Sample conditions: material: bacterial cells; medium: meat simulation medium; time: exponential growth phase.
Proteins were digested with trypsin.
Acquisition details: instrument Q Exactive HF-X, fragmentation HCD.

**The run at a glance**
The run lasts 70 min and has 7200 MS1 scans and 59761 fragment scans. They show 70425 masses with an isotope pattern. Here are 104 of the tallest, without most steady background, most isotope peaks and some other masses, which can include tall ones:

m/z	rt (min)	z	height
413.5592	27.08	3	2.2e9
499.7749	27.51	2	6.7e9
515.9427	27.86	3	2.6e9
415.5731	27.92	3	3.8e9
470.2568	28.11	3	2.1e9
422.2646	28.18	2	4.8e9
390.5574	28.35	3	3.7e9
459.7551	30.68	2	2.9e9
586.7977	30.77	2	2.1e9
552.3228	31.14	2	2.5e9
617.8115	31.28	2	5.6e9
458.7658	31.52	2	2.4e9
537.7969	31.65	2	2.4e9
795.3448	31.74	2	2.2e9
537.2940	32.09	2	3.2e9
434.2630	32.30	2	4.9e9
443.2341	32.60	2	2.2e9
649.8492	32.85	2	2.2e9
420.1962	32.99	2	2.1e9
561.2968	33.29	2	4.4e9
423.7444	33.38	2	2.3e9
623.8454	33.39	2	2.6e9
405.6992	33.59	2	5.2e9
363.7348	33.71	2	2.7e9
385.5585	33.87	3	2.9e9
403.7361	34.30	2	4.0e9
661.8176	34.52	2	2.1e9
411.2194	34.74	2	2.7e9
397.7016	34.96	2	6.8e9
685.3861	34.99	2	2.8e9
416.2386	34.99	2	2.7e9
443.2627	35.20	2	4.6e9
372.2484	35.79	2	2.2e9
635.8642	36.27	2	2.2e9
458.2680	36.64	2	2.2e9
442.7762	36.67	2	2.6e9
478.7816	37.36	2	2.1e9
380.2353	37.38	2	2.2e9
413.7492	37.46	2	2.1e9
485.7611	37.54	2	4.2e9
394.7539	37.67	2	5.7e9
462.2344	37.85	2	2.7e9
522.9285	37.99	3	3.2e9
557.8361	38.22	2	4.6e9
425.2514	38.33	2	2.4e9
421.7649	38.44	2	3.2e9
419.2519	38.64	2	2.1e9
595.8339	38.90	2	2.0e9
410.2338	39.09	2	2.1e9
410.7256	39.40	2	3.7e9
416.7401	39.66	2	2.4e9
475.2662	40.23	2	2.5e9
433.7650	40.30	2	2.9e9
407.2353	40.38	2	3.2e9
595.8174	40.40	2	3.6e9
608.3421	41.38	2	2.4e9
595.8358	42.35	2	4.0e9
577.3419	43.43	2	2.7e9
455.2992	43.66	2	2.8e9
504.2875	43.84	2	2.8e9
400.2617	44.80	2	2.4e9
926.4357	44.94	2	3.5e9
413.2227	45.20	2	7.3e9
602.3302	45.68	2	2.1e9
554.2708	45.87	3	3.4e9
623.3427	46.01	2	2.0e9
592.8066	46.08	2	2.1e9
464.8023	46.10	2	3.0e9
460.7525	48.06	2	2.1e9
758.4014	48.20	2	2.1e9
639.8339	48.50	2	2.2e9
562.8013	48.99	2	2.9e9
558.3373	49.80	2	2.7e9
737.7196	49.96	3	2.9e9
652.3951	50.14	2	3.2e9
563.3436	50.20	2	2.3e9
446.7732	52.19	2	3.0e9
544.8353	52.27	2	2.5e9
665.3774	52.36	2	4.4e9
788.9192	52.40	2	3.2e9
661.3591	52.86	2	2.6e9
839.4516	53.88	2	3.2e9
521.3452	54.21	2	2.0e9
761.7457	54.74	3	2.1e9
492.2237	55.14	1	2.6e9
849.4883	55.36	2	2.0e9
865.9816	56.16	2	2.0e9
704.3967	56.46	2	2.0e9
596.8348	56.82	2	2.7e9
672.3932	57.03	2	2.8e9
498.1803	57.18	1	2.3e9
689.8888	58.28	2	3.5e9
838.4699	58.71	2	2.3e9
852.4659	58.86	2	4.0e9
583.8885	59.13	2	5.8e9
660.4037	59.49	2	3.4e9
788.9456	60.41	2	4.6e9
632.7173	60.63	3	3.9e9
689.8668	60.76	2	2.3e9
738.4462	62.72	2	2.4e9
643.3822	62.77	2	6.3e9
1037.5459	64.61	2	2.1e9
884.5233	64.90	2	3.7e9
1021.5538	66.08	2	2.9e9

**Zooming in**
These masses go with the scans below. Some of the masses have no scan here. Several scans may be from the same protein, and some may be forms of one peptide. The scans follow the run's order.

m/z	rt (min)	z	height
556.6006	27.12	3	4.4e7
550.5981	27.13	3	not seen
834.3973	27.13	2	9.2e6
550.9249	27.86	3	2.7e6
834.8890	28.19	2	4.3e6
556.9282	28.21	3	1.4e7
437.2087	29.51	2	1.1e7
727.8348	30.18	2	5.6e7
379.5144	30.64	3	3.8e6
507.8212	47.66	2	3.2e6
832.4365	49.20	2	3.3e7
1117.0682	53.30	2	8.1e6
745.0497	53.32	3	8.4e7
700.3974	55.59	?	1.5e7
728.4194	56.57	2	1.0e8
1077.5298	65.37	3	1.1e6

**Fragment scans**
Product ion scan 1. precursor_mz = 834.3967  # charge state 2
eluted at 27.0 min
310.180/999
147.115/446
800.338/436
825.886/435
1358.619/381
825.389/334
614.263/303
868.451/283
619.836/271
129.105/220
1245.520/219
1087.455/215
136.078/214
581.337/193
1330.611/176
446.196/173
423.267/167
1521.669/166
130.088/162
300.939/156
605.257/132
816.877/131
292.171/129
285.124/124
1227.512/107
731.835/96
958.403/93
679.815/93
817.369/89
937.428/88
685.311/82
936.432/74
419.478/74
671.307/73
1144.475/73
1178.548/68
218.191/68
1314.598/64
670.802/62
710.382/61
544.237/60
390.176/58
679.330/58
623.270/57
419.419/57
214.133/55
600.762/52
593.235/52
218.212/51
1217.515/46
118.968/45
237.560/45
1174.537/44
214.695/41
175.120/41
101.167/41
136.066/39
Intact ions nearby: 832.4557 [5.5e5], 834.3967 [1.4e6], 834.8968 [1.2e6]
Shortlist:
  GRGNNGEDGTEGTIYK - secure, 99%
Source protein: Lipid II isoglutaminyl synthase (glutamine-hydrolyzing) subunit GatD (gatD, A0A2X0RZ09)
What each peak is: 129.11 (y1-H2O), 130.09 (y1-NH3), 136.08 (imm(Y)), 147.12 (y1), 214.13 (b2), 292.17 (y2-H2O), 310.18 (y2), 423.27 (y3), 544.24 (b11++), 581.34 (y5), 614.26 (b13-H2O++), 623.27 (b13++), 670.80 (b14-H2O++), 671.31 (b14-H2O++ iso1), 679.82 (b14++), 685.31 (b7), 710.38 (y6), 800.34 (b8), 825.39 (precursor-H2O++), 825.89 (precursor-NH3++), 868.45 (y8), 958.40 (b10), 1087.46 (b11), 1144.48 (b12), 1227.51 (b13-H2O), 1245.52 (b13), 1330.61 (a14), 1358.62 (b14), 1521.67 (b15)

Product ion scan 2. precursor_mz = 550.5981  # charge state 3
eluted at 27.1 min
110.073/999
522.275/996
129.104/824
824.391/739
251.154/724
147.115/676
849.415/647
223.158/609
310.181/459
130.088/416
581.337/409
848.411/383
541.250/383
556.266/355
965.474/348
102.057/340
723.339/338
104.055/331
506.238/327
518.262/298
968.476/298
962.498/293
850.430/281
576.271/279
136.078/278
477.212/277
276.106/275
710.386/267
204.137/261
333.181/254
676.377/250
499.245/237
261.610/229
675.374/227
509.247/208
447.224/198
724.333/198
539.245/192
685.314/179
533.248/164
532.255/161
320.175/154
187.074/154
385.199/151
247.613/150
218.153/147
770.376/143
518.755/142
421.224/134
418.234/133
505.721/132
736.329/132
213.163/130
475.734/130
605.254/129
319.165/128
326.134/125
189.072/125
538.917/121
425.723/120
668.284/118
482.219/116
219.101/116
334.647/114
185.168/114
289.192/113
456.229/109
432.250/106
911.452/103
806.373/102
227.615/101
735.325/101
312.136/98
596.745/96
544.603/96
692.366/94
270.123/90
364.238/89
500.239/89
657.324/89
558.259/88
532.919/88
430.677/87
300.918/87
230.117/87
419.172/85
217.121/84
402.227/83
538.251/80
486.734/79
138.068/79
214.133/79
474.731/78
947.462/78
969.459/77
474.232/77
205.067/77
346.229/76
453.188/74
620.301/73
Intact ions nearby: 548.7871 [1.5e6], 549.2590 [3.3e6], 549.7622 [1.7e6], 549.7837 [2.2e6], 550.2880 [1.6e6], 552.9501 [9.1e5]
Compared with scan 1, this peptide measures about 18.01 Da lighter. The peaks in common include scan 1's b2, b7, y1, y2, y5 and y6. Shifted by that mass: that scan's y8 to 850.43.
Shortlist:
  GRGNNGEDGT(-h2o)EGTIYK - favoured, 65%
  GRGNNGED(-h2o)GTEGTIYK - outside chance, 20%
Source protein: Lipid II isoglutaminyl synthase (glutamine-hydrolyzing) subunit GatD (gatD, A0A2X0RZ09)
What each peak is, taking the likeliest candidate: 102.06 (imm(E)), 129.10 (y1-H2O), 130.09 (y1-NH3), 136.08 (imm(Y)), 147.12 (y1), 214.13 (b2), 270.12 (b6-NH3++), 310.18 (y2), 334.65 (b7-NH3++), 385.20 (b4), 425.72 (y8++), 474.23 (y9-H2O++), 474.73 (y9-NH3++), 482.22 (b5-NH3), 499.25 (b5), 538.25 (b6-H2O), 539.25 (y10-NH3++), 556.27 (b6), 576.27 (y11++), 581.34 (y5), 605.25 (b13-H2O++), 668.28 (b7-NH3), 685.31 (b7), 692.37 (y6-H2O), 710.39 (y6), 850.43 (y8), 947.46 (y9-H2O), 965.47 (y9)

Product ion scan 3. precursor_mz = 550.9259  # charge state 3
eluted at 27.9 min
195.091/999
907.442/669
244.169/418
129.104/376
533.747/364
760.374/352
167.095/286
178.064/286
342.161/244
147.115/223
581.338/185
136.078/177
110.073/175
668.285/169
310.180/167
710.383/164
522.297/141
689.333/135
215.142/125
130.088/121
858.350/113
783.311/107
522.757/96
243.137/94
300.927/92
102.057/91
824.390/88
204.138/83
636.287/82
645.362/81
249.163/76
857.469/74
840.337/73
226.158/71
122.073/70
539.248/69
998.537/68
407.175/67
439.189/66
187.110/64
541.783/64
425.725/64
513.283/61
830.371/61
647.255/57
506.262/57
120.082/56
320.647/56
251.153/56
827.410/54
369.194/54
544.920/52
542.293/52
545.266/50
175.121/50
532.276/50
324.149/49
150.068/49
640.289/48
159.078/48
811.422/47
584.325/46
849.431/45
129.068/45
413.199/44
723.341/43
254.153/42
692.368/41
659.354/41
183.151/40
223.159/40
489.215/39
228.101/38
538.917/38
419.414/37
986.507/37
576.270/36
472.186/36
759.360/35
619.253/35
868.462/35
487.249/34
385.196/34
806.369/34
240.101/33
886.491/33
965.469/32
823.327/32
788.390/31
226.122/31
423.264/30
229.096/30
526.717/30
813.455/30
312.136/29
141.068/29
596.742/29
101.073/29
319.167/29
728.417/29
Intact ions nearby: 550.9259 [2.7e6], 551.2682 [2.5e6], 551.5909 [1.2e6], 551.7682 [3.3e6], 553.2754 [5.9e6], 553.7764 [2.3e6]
Relative to scan 1, the neutral mass is about 17.02 Da lighter. Recurring here: that scan's y1, y2, y3, y5, y6 and y8. Shifted by that mass: that scan's b7 to 668.29, b8 to 783.31.
Shortlist:
  GRGNN(-nh3)GEDGTEGTIYK - uncertain, 60%
  GRGN(-nh3)NGEDGTEGTIYK - outside chance, 15%
Source protein: Lipid II isoglutaminyl synthase (glutamine-hydrolyzing) subunit GatD (gatD, A0A2X0RZ09), if the peptide is right
What each peak is, taking the likeliest candidate: 102.06 (imm(E)), 129.10 (y1-H2O), 130.09 (y1-NH3), 136.08 (b3++), 147.12 (y1), 310.18 (y2), 385.20 (b4), 423.26 (y3), 425.73 (y8-H2O++), 526.72 (b11-H2O++), 539.25 (b6), 544.92 (precursor-H2O+++), 576.27 (y11-H2O++), 581.34 (y5), 640.29 (a7), 668.29 (b7), 692.37 (y6-H2O), 710.38 (y6), 783.31 (b8), 811.42 (y7), 840.34 (b9), 868.46 (y8), 965.47 (y9-H2O)

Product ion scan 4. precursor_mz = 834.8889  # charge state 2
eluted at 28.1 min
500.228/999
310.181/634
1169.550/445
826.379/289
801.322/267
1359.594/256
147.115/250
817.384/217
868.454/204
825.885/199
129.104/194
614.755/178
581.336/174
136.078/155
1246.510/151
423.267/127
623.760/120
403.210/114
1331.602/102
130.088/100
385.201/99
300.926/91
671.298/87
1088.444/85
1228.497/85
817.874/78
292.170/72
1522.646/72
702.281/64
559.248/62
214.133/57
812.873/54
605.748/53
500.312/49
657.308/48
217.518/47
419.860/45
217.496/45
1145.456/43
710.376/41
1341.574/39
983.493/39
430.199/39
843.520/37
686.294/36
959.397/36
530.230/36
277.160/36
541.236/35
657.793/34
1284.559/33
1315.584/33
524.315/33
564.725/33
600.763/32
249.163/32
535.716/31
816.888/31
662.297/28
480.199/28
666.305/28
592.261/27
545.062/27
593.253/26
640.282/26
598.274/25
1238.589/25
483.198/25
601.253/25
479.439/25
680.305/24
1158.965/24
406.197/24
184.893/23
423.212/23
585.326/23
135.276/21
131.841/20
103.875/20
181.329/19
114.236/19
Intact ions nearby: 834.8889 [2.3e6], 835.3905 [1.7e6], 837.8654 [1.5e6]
Against scan 1, the neutral mass is about 0.98 Da heavier. The peaks in common include scan 1's b2, y1, y2, y3, y5, y6 and y8. Moved by the same mass: scan 1's b7 to 686.29, b8 to 801.32, b10 to 959.40, b11 to 1088.44, b12 to 1145.46.
Shortlist:
  GRGNN(deam)GEDGTEGTIYK - secure, 99%
Source protein: Lipid II isoglutaminyl synthase (glutamine-hydrolyzing) subunit GatD (gatD, A0A2X0RZ09)
What each peak is: 129.10 (y1-H2O), 130.09 (y1-NH3), 136.08 (imm(Y)), 147.12 (y1), 214.13 (b2), 249.16 (int(IY-CO)), 277.16 (int(IY)), 292.17 (y2-H2O), 310.18 (y2), 385.20 (b4), 423.27 (y3), 480.20 (b10++), 483.20 (b5-NH3), 500.23 (b5), 524.32 (y4), 535.72 (b11-H2O++), 564.73 (b12-NH3++), 581.34 (y5), 614.76 (b13-H2O++), 623.76 (b13++), 671.30 (b14-H2O++), 680.31 (b14++), 686.29 (b7), 710.38 (y6), 801.32 (b8), 825.89 (precursor-H2O++), 826.38 (precursor-NH3++), 868.45 (y8), 959.40 (b10), 983.49 (y9), 1088.44 (b11), 1145.46 (b12), 1169.55 (y11), 1228.50 (b13-H2O), 1246.51 (b13), 1331.60 (a14), 1341.57 (b14-H2O), 1359.59 (b14), 1522.65 (b15)

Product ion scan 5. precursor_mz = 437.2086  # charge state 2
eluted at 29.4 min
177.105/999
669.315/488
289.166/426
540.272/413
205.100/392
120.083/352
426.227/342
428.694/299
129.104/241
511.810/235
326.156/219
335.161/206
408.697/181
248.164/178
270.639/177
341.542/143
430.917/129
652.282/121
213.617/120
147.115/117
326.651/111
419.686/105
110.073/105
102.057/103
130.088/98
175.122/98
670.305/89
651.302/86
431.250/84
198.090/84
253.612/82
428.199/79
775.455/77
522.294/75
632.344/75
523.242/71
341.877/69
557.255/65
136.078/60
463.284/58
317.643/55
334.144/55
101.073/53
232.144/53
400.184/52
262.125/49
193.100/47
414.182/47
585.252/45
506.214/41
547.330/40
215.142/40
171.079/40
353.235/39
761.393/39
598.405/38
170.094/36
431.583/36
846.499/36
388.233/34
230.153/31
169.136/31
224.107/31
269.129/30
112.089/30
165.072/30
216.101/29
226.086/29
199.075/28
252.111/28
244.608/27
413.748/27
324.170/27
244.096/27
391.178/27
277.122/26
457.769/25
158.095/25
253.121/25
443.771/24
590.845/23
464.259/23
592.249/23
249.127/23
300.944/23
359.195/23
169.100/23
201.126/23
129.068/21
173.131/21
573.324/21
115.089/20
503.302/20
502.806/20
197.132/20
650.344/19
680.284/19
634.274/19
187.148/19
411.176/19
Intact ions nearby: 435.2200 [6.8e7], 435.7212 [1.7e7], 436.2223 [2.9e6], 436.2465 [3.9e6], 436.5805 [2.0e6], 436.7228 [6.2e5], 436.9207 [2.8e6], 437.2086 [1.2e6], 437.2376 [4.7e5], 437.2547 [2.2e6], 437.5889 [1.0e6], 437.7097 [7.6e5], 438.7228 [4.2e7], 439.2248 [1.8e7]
Shortlist:
  GFENHGGR - secure, 99%
Source protein: Lipid II isoglutaminyl synthase (glutamine-hydrolyzing) subunit GatD (gatD, A0A2X0RZ09)
What each peak is: 102.06 (imm(E)), 110.07 (imm(H)), 112.09 (imm(R-NH3)), 120.08 (imm(F)), 158.10 (y1-NH3), 175.12 (y1), 177.11 (a2), 205.10 (b2), 213.62 (y4++), 216.10 (int(EN-CO)), 226.09 (int(EN-H2O)), 232.14 (y2), 244.10 (int(EN)), 249.13 (int(FE-CO)), 252.11 (int(NH)), 262.13 (y5-NH3++), 270.64 (y5++), 277.12 (int(FE)), 289.17 (y3), 326.16 (y6-H2O++), 326.65 (y6-NH3++), 334.14 (b3), 335.16 (y6++), 400.18 (y7-NH3++), 408.70 (y7++), 426.23 (y4), 428.20 (precursor-H2O++), 428.69 (precursor-NH3++), 523.24 (y5-NH3), 540.27 (y5), 557.26 (a5), 585.25 (b5), 651.30 (y6-H2O), 669.32 (y6)

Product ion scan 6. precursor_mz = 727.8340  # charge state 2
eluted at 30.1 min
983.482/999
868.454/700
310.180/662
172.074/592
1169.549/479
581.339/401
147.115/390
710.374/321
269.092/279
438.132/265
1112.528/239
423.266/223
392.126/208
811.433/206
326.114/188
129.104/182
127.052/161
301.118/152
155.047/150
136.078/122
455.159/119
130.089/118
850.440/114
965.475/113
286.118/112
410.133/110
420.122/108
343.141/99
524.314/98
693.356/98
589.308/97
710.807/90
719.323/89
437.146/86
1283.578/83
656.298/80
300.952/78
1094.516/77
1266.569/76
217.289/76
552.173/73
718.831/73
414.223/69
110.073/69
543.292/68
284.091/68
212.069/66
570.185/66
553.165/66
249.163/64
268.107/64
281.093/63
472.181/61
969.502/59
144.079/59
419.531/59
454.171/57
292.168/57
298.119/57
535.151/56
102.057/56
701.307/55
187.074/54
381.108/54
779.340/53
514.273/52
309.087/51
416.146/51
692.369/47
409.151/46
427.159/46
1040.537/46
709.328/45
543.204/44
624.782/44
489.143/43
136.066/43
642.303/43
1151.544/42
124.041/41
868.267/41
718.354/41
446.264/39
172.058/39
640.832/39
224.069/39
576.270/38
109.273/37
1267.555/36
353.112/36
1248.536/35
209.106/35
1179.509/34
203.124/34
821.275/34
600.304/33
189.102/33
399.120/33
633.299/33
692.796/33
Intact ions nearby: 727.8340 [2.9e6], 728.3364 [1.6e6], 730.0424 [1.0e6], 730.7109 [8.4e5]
Against scan 1, this peptide measures about 213.13 Da lighter. Recurring here: that scan's y1, y2, y3, y5 and y8. Moved by the same mass: scan 1's b7 to 472.18 (b5 here).
Shortlist:
  GNNGEDGTEGTIYK - secure, 99%
Source protein: Lipid II isoglutaminyl synthase (glutamine-hydrolyzing) subunit GatD (gatD, A0A2X0RZ09)
What each peak is: 102.06 (imm(E)), 129.10 (y1-H2O), 130.09 (y1-NH3), 136.08 (imm(Y)), 144.08 (a2), 147.12 (y1), 155.05 (b2-NH3), 172.07 (b2), 187.07 (int(GE)), 268.11 (b3-H2O), 269.09 (b3-NH3), 286.12 (b3), 292.17 (y2-H2O), 301.12 (int(NGE)), 310.18 (y2), 326.11 (b4-NH3), 343.14 (b4), 416.15 (int(NGED)), 423.27 (y3), 454.17 (b5-H2O), 455.16 (b5-NH3), 472.18 (b5), 524.31 (y4), 570.19 (b6-NH3), 576.27 (y11-H2O++), 581.34 (y5), 633.30 (y12-H2O++), 642.30 (y12++), 692.37 (y6-H2O), 693.36 (y6-NH3), 718.83 (precursor-H2O++), 719.32 (precursor-NH3++), 811.43 (y7), 850.44 (y8-H2O), 868.45 (y8), 965.48 (y9-H2O), 983.48 (y9), 1094.52 (y10-H2O), 1112.53 (y10), 1151.54 (y11-H2O), 1169.55 (y11), 1266.57 (y12-NH3)

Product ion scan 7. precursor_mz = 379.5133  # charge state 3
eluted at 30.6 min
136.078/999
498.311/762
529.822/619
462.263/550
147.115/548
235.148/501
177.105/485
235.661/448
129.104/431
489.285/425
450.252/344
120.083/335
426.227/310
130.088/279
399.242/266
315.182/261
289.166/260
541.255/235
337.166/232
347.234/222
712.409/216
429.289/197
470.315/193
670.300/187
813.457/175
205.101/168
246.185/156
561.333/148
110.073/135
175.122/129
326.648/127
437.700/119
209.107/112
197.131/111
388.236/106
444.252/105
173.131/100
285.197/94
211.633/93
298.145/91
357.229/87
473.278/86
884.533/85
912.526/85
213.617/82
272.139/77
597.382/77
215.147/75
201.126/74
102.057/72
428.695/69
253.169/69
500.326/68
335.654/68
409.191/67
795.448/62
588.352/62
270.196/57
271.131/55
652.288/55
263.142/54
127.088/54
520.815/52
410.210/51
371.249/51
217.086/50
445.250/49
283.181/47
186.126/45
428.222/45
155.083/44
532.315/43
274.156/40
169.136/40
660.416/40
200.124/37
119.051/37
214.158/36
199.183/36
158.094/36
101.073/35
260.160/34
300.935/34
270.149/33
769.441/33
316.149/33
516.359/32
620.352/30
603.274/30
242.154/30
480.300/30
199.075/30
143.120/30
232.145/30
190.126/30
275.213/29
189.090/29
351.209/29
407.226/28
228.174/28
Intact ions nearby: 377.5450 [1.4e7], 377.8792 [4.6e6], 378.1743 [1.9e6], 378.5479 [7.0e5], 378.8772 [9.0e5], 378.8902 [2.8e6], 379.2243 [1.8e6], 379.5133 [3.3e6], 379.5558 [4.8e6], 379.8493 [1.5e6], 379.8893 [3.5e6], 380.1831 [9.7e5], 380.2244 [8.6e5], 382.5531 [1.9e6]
Against scan 5, this peptide measures about 263.12 Da heavier. The peaks in common include scan 5's y1, y2, y3, y4 and y4++.
Shortlist:
  YVGFEN(deam)HGGR - secure, 99%
Source protein: Lipid II isoglutaminyl synthase (glutamine-hydrolyzing) subunit GatD (gatD, A0A2X0RZ09)
What each peak is: 102.06 (imm(E)), 110.07 (imm(H)), 120.08 (imm(F)), 136.08 (imm(Y)), 158.09 (y1-NH3), 175.12 (y1), 213.62 (y4++), 232.15 (y2), 235.15 (a2), 263.14 (b2), 271.13 (y5++), 272.14 (y3-NH3), 289.17 (y3), 326.65 (y6-H2O++), 335.65 (y6++), 409.19 (y7++), 426.23 (y4), 428.70 (y8-H2O++), 437.70 (y8++), 541.26 (y5), 652.29 (y6-H2O), 670.30 (y6)

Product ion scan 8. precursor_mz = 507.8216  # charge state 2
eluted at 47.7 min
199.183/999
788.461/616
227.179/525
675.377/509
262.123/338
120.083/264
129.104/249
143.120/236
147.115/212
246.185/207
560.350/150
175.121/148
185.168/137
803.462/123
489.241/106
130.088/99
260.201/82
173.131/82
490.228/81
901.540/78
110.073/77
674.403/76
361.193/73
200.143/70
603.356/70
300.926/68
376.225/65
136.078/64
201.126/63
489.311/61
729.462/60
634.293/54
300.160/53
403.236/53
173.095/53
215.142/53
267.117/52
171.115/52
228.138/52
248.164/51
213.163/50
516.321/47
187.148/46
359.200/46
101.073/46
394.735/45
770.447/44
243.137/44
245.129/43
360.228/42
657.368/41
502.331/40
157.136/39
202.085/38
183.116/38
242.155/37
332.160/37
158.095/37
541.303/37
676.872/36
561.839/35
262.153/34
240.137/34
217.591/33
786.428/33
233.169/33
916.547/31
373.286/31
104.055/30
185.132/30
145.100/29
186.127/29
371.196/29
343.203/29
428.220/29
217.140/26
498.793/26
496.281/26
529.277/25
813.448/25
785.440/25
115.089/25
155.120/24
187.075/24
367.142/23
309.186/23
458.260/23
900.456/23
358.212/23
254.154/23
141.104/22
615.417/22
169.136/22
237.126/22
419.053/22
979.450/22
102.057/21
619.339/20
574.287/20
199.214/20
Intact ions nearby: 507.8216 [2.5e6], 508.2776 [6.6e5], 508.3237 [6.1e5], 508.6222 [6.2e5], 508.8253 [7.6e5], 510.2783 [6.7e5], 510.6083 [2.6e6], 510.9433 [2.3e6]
Shortlist:
  LLLN(deam)ALQTK - secure, 99%
Source protein: Lipid II isoglutaminyl synthase (glutamine-hydrolyzing) subunit GatD (gatD, A0A2X0RZ09)
What each peak is: 101.07 (imm(Q)), 129.10 (y1-H2O), 130.09 (y1-NH3), 147.12 (y1), 157.14 (int(AL-CO)), 185.13 (int(AL)), 187.08 (int(N(deam)A)), 199.18 (a2), 227.18 (b2), 242.16 (int(LQ)), 248.16 (y2), 300.16 (int(LN(deam)A)), 343.20 (int(LQT)), 358.21 (y3-H2O), 359.20 (y3-NH3), 376.23 (y3), 394.74 (y7++), 428.22 (int(N(deam)ALQ)), 489.31 (y4), 560.35 (y5), 657.37 (y6-H2O), 675.38 (y6), 770.45 (y7-H2O), 788.46 (y7), 901.54 (y8)

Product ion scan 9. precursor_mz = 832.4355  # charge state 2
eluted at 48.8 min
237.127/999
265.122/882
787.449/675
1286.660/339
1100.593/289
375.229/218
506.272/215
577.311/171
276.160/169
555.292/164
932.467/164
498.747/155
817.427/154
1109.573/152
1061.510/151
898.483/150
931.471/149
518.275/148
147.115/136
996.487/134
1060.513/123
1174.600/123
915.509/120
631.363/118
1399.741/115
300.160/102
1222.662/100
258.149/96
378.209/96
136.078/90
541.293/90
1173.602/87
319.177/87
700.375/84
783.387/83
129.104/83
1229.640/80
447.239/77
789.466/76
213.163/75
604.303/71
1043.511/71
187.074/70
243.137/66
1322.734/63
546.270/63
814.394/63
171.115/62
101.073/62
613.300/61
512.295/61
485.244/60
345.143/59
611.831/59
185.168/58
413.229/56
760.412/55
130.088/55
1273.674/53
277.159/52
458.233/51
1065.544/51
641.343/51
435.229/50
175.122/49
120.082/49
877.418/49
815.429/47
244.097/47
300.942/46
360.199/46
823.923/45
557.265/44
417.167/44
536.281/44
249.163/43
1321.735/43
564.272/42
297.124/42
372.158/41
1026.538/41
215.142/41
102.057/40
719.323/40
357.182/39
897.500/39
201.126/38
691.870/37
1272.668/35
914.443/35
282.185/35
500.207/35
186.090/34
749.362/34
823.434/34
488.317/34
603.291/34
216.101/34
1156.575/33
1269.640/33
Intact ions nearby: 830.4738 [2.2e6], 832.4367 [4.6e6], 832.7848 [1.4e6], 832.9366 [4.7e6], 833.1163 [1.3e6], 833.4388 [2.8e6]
Shortlist:
  TYLGEGQQPLAMVEK - secure, 99%
Source protein: Lipid II isoglutaminyl synthase (glutamine-hydrolyzing) subunit GatD (gatD, A0A2X0RZ09)
What each peak is: 101.07 (imm(Q)), 102.06 (imm(E)), 129.10 (y1-H2O), 130.09 (y1-NH3), 136.08 (imm(Y)), 147.12 (y1), 171.12 (int(LG)), 186.09 (int(GQ)), 187.07 (int(GE)), 237.13 (a2), 244.10 (int(GEG)), 249.16 (int(YL-CO)), 258.15 (y2-H2O), 265.12 (b2), 276.16 (y2), 277.16 (int(YL)), 282.19 (int(PLA)), 300.16 (int(LGE)), 357.18 (int(LGEG)), 360.20 (b3-H2O), 372.16 (int(GEGQ)), 375.23 (y3), 378.21 (b3), 413.23 (int(PLAM)), 435.23 (b4), 506.27 (y4), 512.30 (int(PLAMV)), 536.28 (a5), 564.27 (b5), 577.31 (y5), 603.29 (b6-H2O), 641.34 (int(PLAMVE)), 691.87 (y13-NH3++), 700.38 (y13++), 749.36 (b7), 787.45 (y7), 823.43 (precursor-H2O++), 823.92 (precursor-NH3++), 877.42 (b8), 897.50 (y8-H2O), 898.48 (y8-NH3), 915.51 (y8), 1026.54 (y9-NH3), 1100.59 (y10), 1229.64 (y11), 1269.64 (y12-NH3), 1286.66 (y12), 1399.74 (y13)
Probable co-eluting peptide: LSSVQHSEQILVLENGELAQSGR, charge 3, m/z 832.12; its peaks: 175.12 (y1), 201.13 (b2), 319.18 (y3), 447.24 (y4), 518.28 (y5), 631.36 (y6), 817.43 (y8), 931.47 (y9), 996.49 (b9), 1060.51 (y10), 1109.57 (b10), 1173.60 (y11), 1222.66 (b11), 1272.67 (y12), 1321.74 (b12)

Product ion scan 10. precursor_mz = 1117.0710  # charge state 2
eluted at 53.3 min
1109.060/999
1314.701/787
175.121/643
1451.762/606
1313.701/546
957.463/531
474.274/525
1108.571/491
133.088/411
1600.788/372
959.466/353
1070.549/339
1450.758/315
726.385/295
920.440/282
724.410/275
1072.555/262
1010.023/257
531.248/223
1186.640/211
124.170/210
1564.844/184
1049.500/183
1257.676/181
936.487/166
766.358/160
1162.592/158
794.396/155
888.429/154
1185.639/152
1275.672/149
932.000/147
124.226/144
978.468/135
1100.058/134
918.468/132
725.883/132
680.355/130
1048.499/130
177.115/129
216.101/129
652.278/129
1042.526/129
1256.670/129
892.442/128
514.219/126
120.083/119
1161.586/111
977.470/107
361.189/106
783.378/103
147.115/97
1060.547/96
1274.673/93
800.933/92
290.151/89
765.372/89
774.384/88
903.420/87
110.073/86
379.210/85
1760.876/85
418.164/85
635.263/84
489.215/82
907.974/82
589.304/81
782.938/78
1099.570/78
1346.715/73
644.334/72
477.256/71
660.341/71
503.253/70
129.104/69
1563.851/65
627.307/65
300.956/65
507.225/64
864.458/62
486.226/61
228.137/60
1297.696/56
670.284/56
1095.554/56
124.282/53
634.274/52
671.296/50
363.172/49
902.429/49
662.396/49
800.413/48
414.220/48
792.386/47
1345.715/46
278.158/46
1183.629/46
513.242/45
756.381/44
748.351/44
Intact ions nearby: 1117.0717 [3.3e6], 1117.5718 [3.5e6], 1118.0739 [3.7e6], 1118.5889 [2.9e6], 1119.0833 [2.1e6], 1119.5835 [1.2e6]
Shortlist:
  NTFGSYLHGALLANNADLADR - secure, 99%
Source protein: Lipid II isoglutaminyl synthase (glutamine-hydrolyzing) subunit GatD (gatD, A0A2X0RZ09)
What each peak is: 110.07 (imm(H)), 120.08 (imm(F)), 175.12 (y1), 216.10 (b2), 290.15 (y2), 361.19 (y3), 363.17 (b3), 414.22 (int(YLH)), 474.27 (y4), 489.22 (b5-H2O), 507.23 (b5), 589.30 (y5), 652.28 (b6-H2O), 660.34 (y6), 725.88 (y14++), 756.38 (y7-H2O), 765.37 (b7-H2O), 766.36 (b7-NH3), 774.38 (y7), 783.38 (b7), 888.43 (y8), 892.44 (a8), 902.43 (b8-H2O), 903.42 (b8-NH3), 920.44 (b8), 959.47 (y9), 977.47 (b9), 1048.50 (b10), 1072.56 (y10), 1161.59 (b11), 1162.59 (b11 iso1), 1185.64 (y11), 1186.64 (y11 iso1), 1256.67 (y12), 1257.68 (y12 iso1), 1274.67 (b12), 1313.70 (y13), 1314.70 (y13 iso1), 1345.72 (b13), 1346.72 (b13 iso1), 1450.76 (y14), 1563.85 (y15)

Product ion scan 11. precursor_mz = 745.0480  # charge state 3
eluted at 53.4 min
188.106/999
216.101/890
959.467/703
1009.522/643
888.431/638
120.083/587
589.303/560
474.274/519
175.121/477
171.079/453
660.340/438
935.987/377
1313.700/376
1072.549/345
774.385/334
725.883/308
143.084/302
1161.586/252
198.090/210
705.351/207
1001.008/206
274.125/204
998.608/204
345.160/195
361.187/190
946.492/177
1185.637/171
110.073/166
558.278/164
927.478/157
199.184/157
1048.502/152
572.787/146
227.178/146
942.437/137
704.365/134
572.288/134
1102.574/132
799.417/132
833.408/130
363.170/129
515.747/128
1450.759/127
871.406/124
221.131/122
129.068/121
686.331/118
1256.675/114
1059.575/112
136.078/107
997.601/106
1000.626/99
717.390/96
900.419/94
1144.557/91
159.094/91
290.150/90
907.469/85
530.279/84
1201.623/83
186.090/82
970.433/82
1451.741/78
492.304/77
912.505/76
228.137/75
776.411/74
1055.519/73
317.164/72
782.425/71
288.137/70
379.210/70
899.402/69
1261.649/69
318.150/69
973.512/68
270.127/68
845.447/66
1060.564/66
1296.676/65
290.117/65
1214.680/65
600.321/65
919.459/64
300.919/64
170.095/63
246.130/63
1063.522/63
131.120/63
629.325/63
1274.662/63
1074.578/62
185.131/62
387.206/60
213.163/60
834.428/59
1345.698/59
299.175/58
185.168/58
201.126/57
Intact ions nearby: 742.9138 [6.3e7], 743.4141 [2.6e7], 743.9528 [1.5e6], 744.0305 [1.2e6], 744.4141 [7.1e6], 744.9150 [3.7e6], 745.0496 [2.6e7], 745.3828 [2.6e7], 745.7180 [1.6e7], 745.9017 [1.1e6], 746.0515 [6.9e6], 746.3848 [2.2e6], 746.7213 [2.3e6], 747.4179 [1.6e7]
The same neutral mass as scan 10, at another charge and at about the same time. The peaks in common include that scan's y8, y9, y10, y11, y12, y13, y14 and y14++.
Shortlist:
  NTFGSYLHGALLANNADLADR - secure, 99%
Source protein: Lipid II isoglutaminyl synthase (glutamine-hydrolyzing) subunit GatD (gatD, A0A2X0RZ09)
What each peak is: 110.07 (imm(H)), 120.08 (imm(F)), 129.07 (int(GA)), 136.08 (imm(Y)), 175.12 (y1), 185.13 (int(AL)), 186.09 (int(AN)), 188.11 (a2), 198.09 (b2-H2O), 199.18 (int(LL-CO)), 216.10 (b2), 227.18 (int(LL)), 290.15 (y2), 299.18 (int(LAN)), 345.16 (b3-H2O), 361.19 (y3), 363.17 (b3), 474.27 (y4), 515.75 (b10-H2O++), 572.29 (b11-H2O++), 572.79 (b11-NH3++), 589.30 (y5), 629.33 (b12-NH3++), 660.34 (y6), 725.88 (y14++), 774.39 (y7), 782.43 (y15++), 871.41 (y8-NH3), 888.43 (y8), 907.47 (y17++), 927.48 (y18-NH3++), 935.99 (y18++), 942.44 (y9-NH3), 959.47 (y9), 1001.01 (y19-NH3++), 1009.52 (y19++), 1048.50 (b10), 1055.52 (y10-NH3), 1072.55 (y10), 1144.56 (b11-NH3), 1161.59 (b11), 1185.64 (y11), 1256.68 (y12), 1274.66 (b12), 1296.68 (y13-NH3), 1313.70 (y13), 1345.70 (b13), 1450.76 (y14)

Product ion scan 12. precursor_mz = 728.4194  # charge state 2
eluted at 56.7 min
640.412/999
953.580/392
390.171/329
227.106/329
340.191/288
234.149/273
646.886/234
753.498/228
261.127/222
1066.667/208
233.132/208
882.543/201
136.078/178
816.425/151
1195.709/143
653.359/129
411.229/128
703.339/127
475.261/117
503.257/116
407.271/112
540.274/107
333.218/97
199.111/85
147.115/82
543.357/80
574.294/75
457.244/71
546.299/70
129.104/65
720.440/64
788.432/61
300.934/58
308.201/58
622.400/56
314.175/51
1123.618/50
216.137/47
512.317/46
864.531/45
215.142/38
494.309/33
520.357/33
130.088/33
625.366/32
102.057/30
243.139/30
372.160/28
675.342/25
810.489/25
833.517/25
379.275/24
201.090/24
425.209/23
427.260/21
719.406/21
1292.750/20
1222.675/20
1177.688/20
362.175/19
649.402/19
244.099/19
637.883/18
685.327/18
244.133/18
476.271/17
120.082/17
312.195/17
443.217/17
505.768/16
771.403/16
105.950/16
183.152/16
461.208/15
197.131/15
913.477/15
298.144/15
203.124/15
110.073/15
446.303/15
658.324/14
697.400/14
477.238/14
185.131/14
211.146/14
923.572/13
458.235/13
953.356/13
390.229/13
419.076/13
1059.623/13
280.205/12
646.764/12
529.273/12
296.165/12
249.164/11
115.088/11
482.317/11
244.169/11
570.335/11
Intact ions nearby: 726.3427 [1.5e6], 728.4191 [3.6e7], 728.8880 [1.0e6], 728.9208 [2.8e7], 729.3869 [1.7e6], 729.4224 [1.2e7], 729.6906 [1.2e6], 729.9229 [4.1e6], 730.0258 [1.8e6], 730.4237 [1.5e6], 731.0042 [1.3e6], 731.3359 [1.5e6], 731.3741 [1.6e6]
Shortlist:
  YPELAELPPLVSK - secure, 99%
Source protein: Lipid II isoglutaminyl synthase (glutamine-hydrolyzing) subunit GatD (gatD, A0A2X0RZ09)
What each peak is: 102.06 (imm(E)), 129.10 (y1-H2O), 130.09 (y1-NH3), 136.08 (imm(Y)), 147.12 (y1), 183.15 (int(LP-CO)), 185.13 (int(LA)), 199.11 (int(PE-CO)), 201.09 (int(AE)), 211.15 (int(LP)), 215.14 (int(EL-CO)), 216.14 (y2-H2O), 227.11 (int(PE)), 233.13 (a2), 234.15 (y2), 243.14 (int(EL)), 261.13 (b2), 296.17 (int(ELA-H2O)), 308.20 (int(LPP)), 312.20 (y6-NH3++), 314.18 (int(ELA)), 333.22 (y3), 340.19 (int(PEL)), 362.18 (a3), 372.16 (b3-H2O), 390.17 (b3), 407.27 (int(PPLV)), 411.23 (int(PELA)), 427.26 (int(LAEL)), 443.22 (int(ELAE)), 446.30 (y4), 475.26 (a4), 503.26 (b4), 540.27 (int(PELAE)), 543.36 (y5), 546.30 (a5), 574.29 (b5), 622.40 (y6-H2O), 637.88 (y12-H2O++), 640.41 (y6), 646.89 (y12++), 653.36 (int(PELAEL)), 675.34 (a6), 685.33 (b6-H2O), 703.34 (b6), 719.41 (precursor-H2O++), 753.50 (y7), 788.43 (a7), 816.43 (b7), 864.53 (y8-H2O), 882.54 (y8), 913.48 (b8), 953.58 (y9), 1066.67 (y10), 1123.62 (b10), 1177.69 (y11-H2O), 1195.71 (y11)

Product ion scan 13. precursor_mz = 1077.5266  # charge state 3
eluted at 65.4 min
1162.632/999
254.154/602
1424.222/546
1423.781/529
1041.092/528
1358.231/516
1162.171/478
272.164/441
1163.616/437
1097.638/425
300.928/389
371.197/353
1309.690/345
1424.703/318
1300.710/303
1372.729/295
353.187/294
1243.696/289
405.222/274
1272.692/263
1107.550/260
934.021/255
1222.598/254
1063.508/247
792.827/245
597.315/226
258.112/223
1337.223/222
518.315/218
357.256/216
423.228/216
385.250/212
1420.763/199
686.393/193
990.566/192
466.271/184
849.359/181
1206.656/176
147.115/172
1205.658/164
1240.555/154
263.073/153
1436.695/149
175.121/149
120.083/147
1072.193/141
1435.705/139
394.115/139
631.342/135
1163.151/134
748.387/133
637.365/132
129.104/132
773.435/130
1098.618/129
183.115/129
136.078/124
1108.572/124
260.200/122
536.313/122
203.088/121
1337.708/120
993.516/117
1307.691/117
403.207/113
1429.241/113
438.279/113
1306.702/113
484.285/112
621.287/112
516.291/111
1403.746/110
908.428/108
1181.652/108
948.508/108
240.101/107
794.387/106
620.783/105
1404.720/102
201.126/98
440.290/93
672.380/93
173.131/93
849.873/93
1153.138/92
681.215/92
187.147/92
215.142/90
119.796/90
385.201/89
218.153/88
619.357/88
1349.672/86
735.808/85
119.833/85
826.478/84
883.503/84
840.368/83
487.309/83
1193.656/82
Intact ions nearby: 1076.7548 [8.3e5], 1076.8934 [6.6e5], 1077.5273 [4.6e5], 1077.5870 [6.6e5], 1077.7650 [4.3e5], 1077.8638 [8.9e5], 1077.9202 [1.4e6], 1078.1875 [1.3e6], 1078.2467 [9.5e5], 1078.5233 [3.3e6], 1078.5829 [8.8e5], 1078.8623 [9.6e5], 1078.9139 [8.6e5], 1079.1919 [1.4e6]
Shortlist:
  M(ox)DMSLTMC(cam)HLYANLLNTYGDNGNLLVLK - favoured, 65%
  MDM(ox)SLTMC(cam)HLYANLLNTYGDNGNLLVLK - outside chance, 25%
Source protein: Lipid II isoglutaminyl synthase (glutamine-hydrolyzing) subunit GatD (gatD, A0A2X0RZ09)
What each peak is, taking the likeliest candidate: 129.10 (y1-H2O), 136.08 (imm(Y)), 147.12 (y1), 260.20 (y2), 263.07 (b2), 394.12 (b3), 484.29 (y9-H2O++), 735.81 (b12++), 792.83 (b13++), 840.37 (b14-H2O++), 1205.66 (y11), 1206.66 (y11 iso1), 1306.70 (y12), 1403.75 (y13-NH3), 1420.76 (y13)

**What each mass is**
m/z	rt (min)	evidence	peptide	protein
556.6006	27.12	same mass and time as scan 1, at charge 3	GRGNNGEDGTEGTIYK	gatD
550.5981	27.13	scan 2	GRGNNGEDGT(-h2o)EGTIYK (site uncertain)	gatD
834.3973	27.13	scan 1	GRGNNGEDGTEGTIYK	gatD
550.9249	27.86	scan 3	GRGNN(-nh3)GEDGTEGTIYK (uncertain)	gatD, if the peptide is right
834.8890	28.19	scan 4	GRGNN(deam)GEDGTEGTIYK	gatD
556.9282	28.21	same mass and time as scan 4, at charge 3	GRGNN(deam)GEDGTEGTIYK	gatD
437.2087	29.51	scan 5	GFENHGGR	gatD
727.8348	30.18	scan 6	GNNGEDGTEGTIYK	gatD
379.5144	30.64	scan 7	YVGFEN(deam)HGGR	gatD
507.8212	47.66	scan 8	LLLN(deam)ALQTK	gatD
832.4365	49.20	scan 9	TYLGEGQQPLAMVEK	gatD
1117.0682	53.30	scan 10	NTFGSYLHGALLANNADLADR	gatD
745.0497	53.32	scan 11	NTFGSYLHGALLANNADLADR	gatD
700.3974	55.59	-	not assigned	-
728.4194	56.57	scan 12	YPELAELPPLVSK	gatD
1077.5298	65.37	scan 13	M(ox)DMSLTMC(cam)HLYANLLNTYGDNGNLLVLK (site uncertain)	gatD

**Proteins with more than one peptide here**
- Scans 1, 2, 4, 5, 6, 7, 8, 9, 10, 11, 12 and 13: 9 peptides of Lipid II isoglutaminyl synthase (glutamine-hydrolyzing) subunit GatD (gatD, A0A2X0RZ09). These scans cover residues 1-28 and 145-228 of its 246 residues. Scan 3 may belong here too.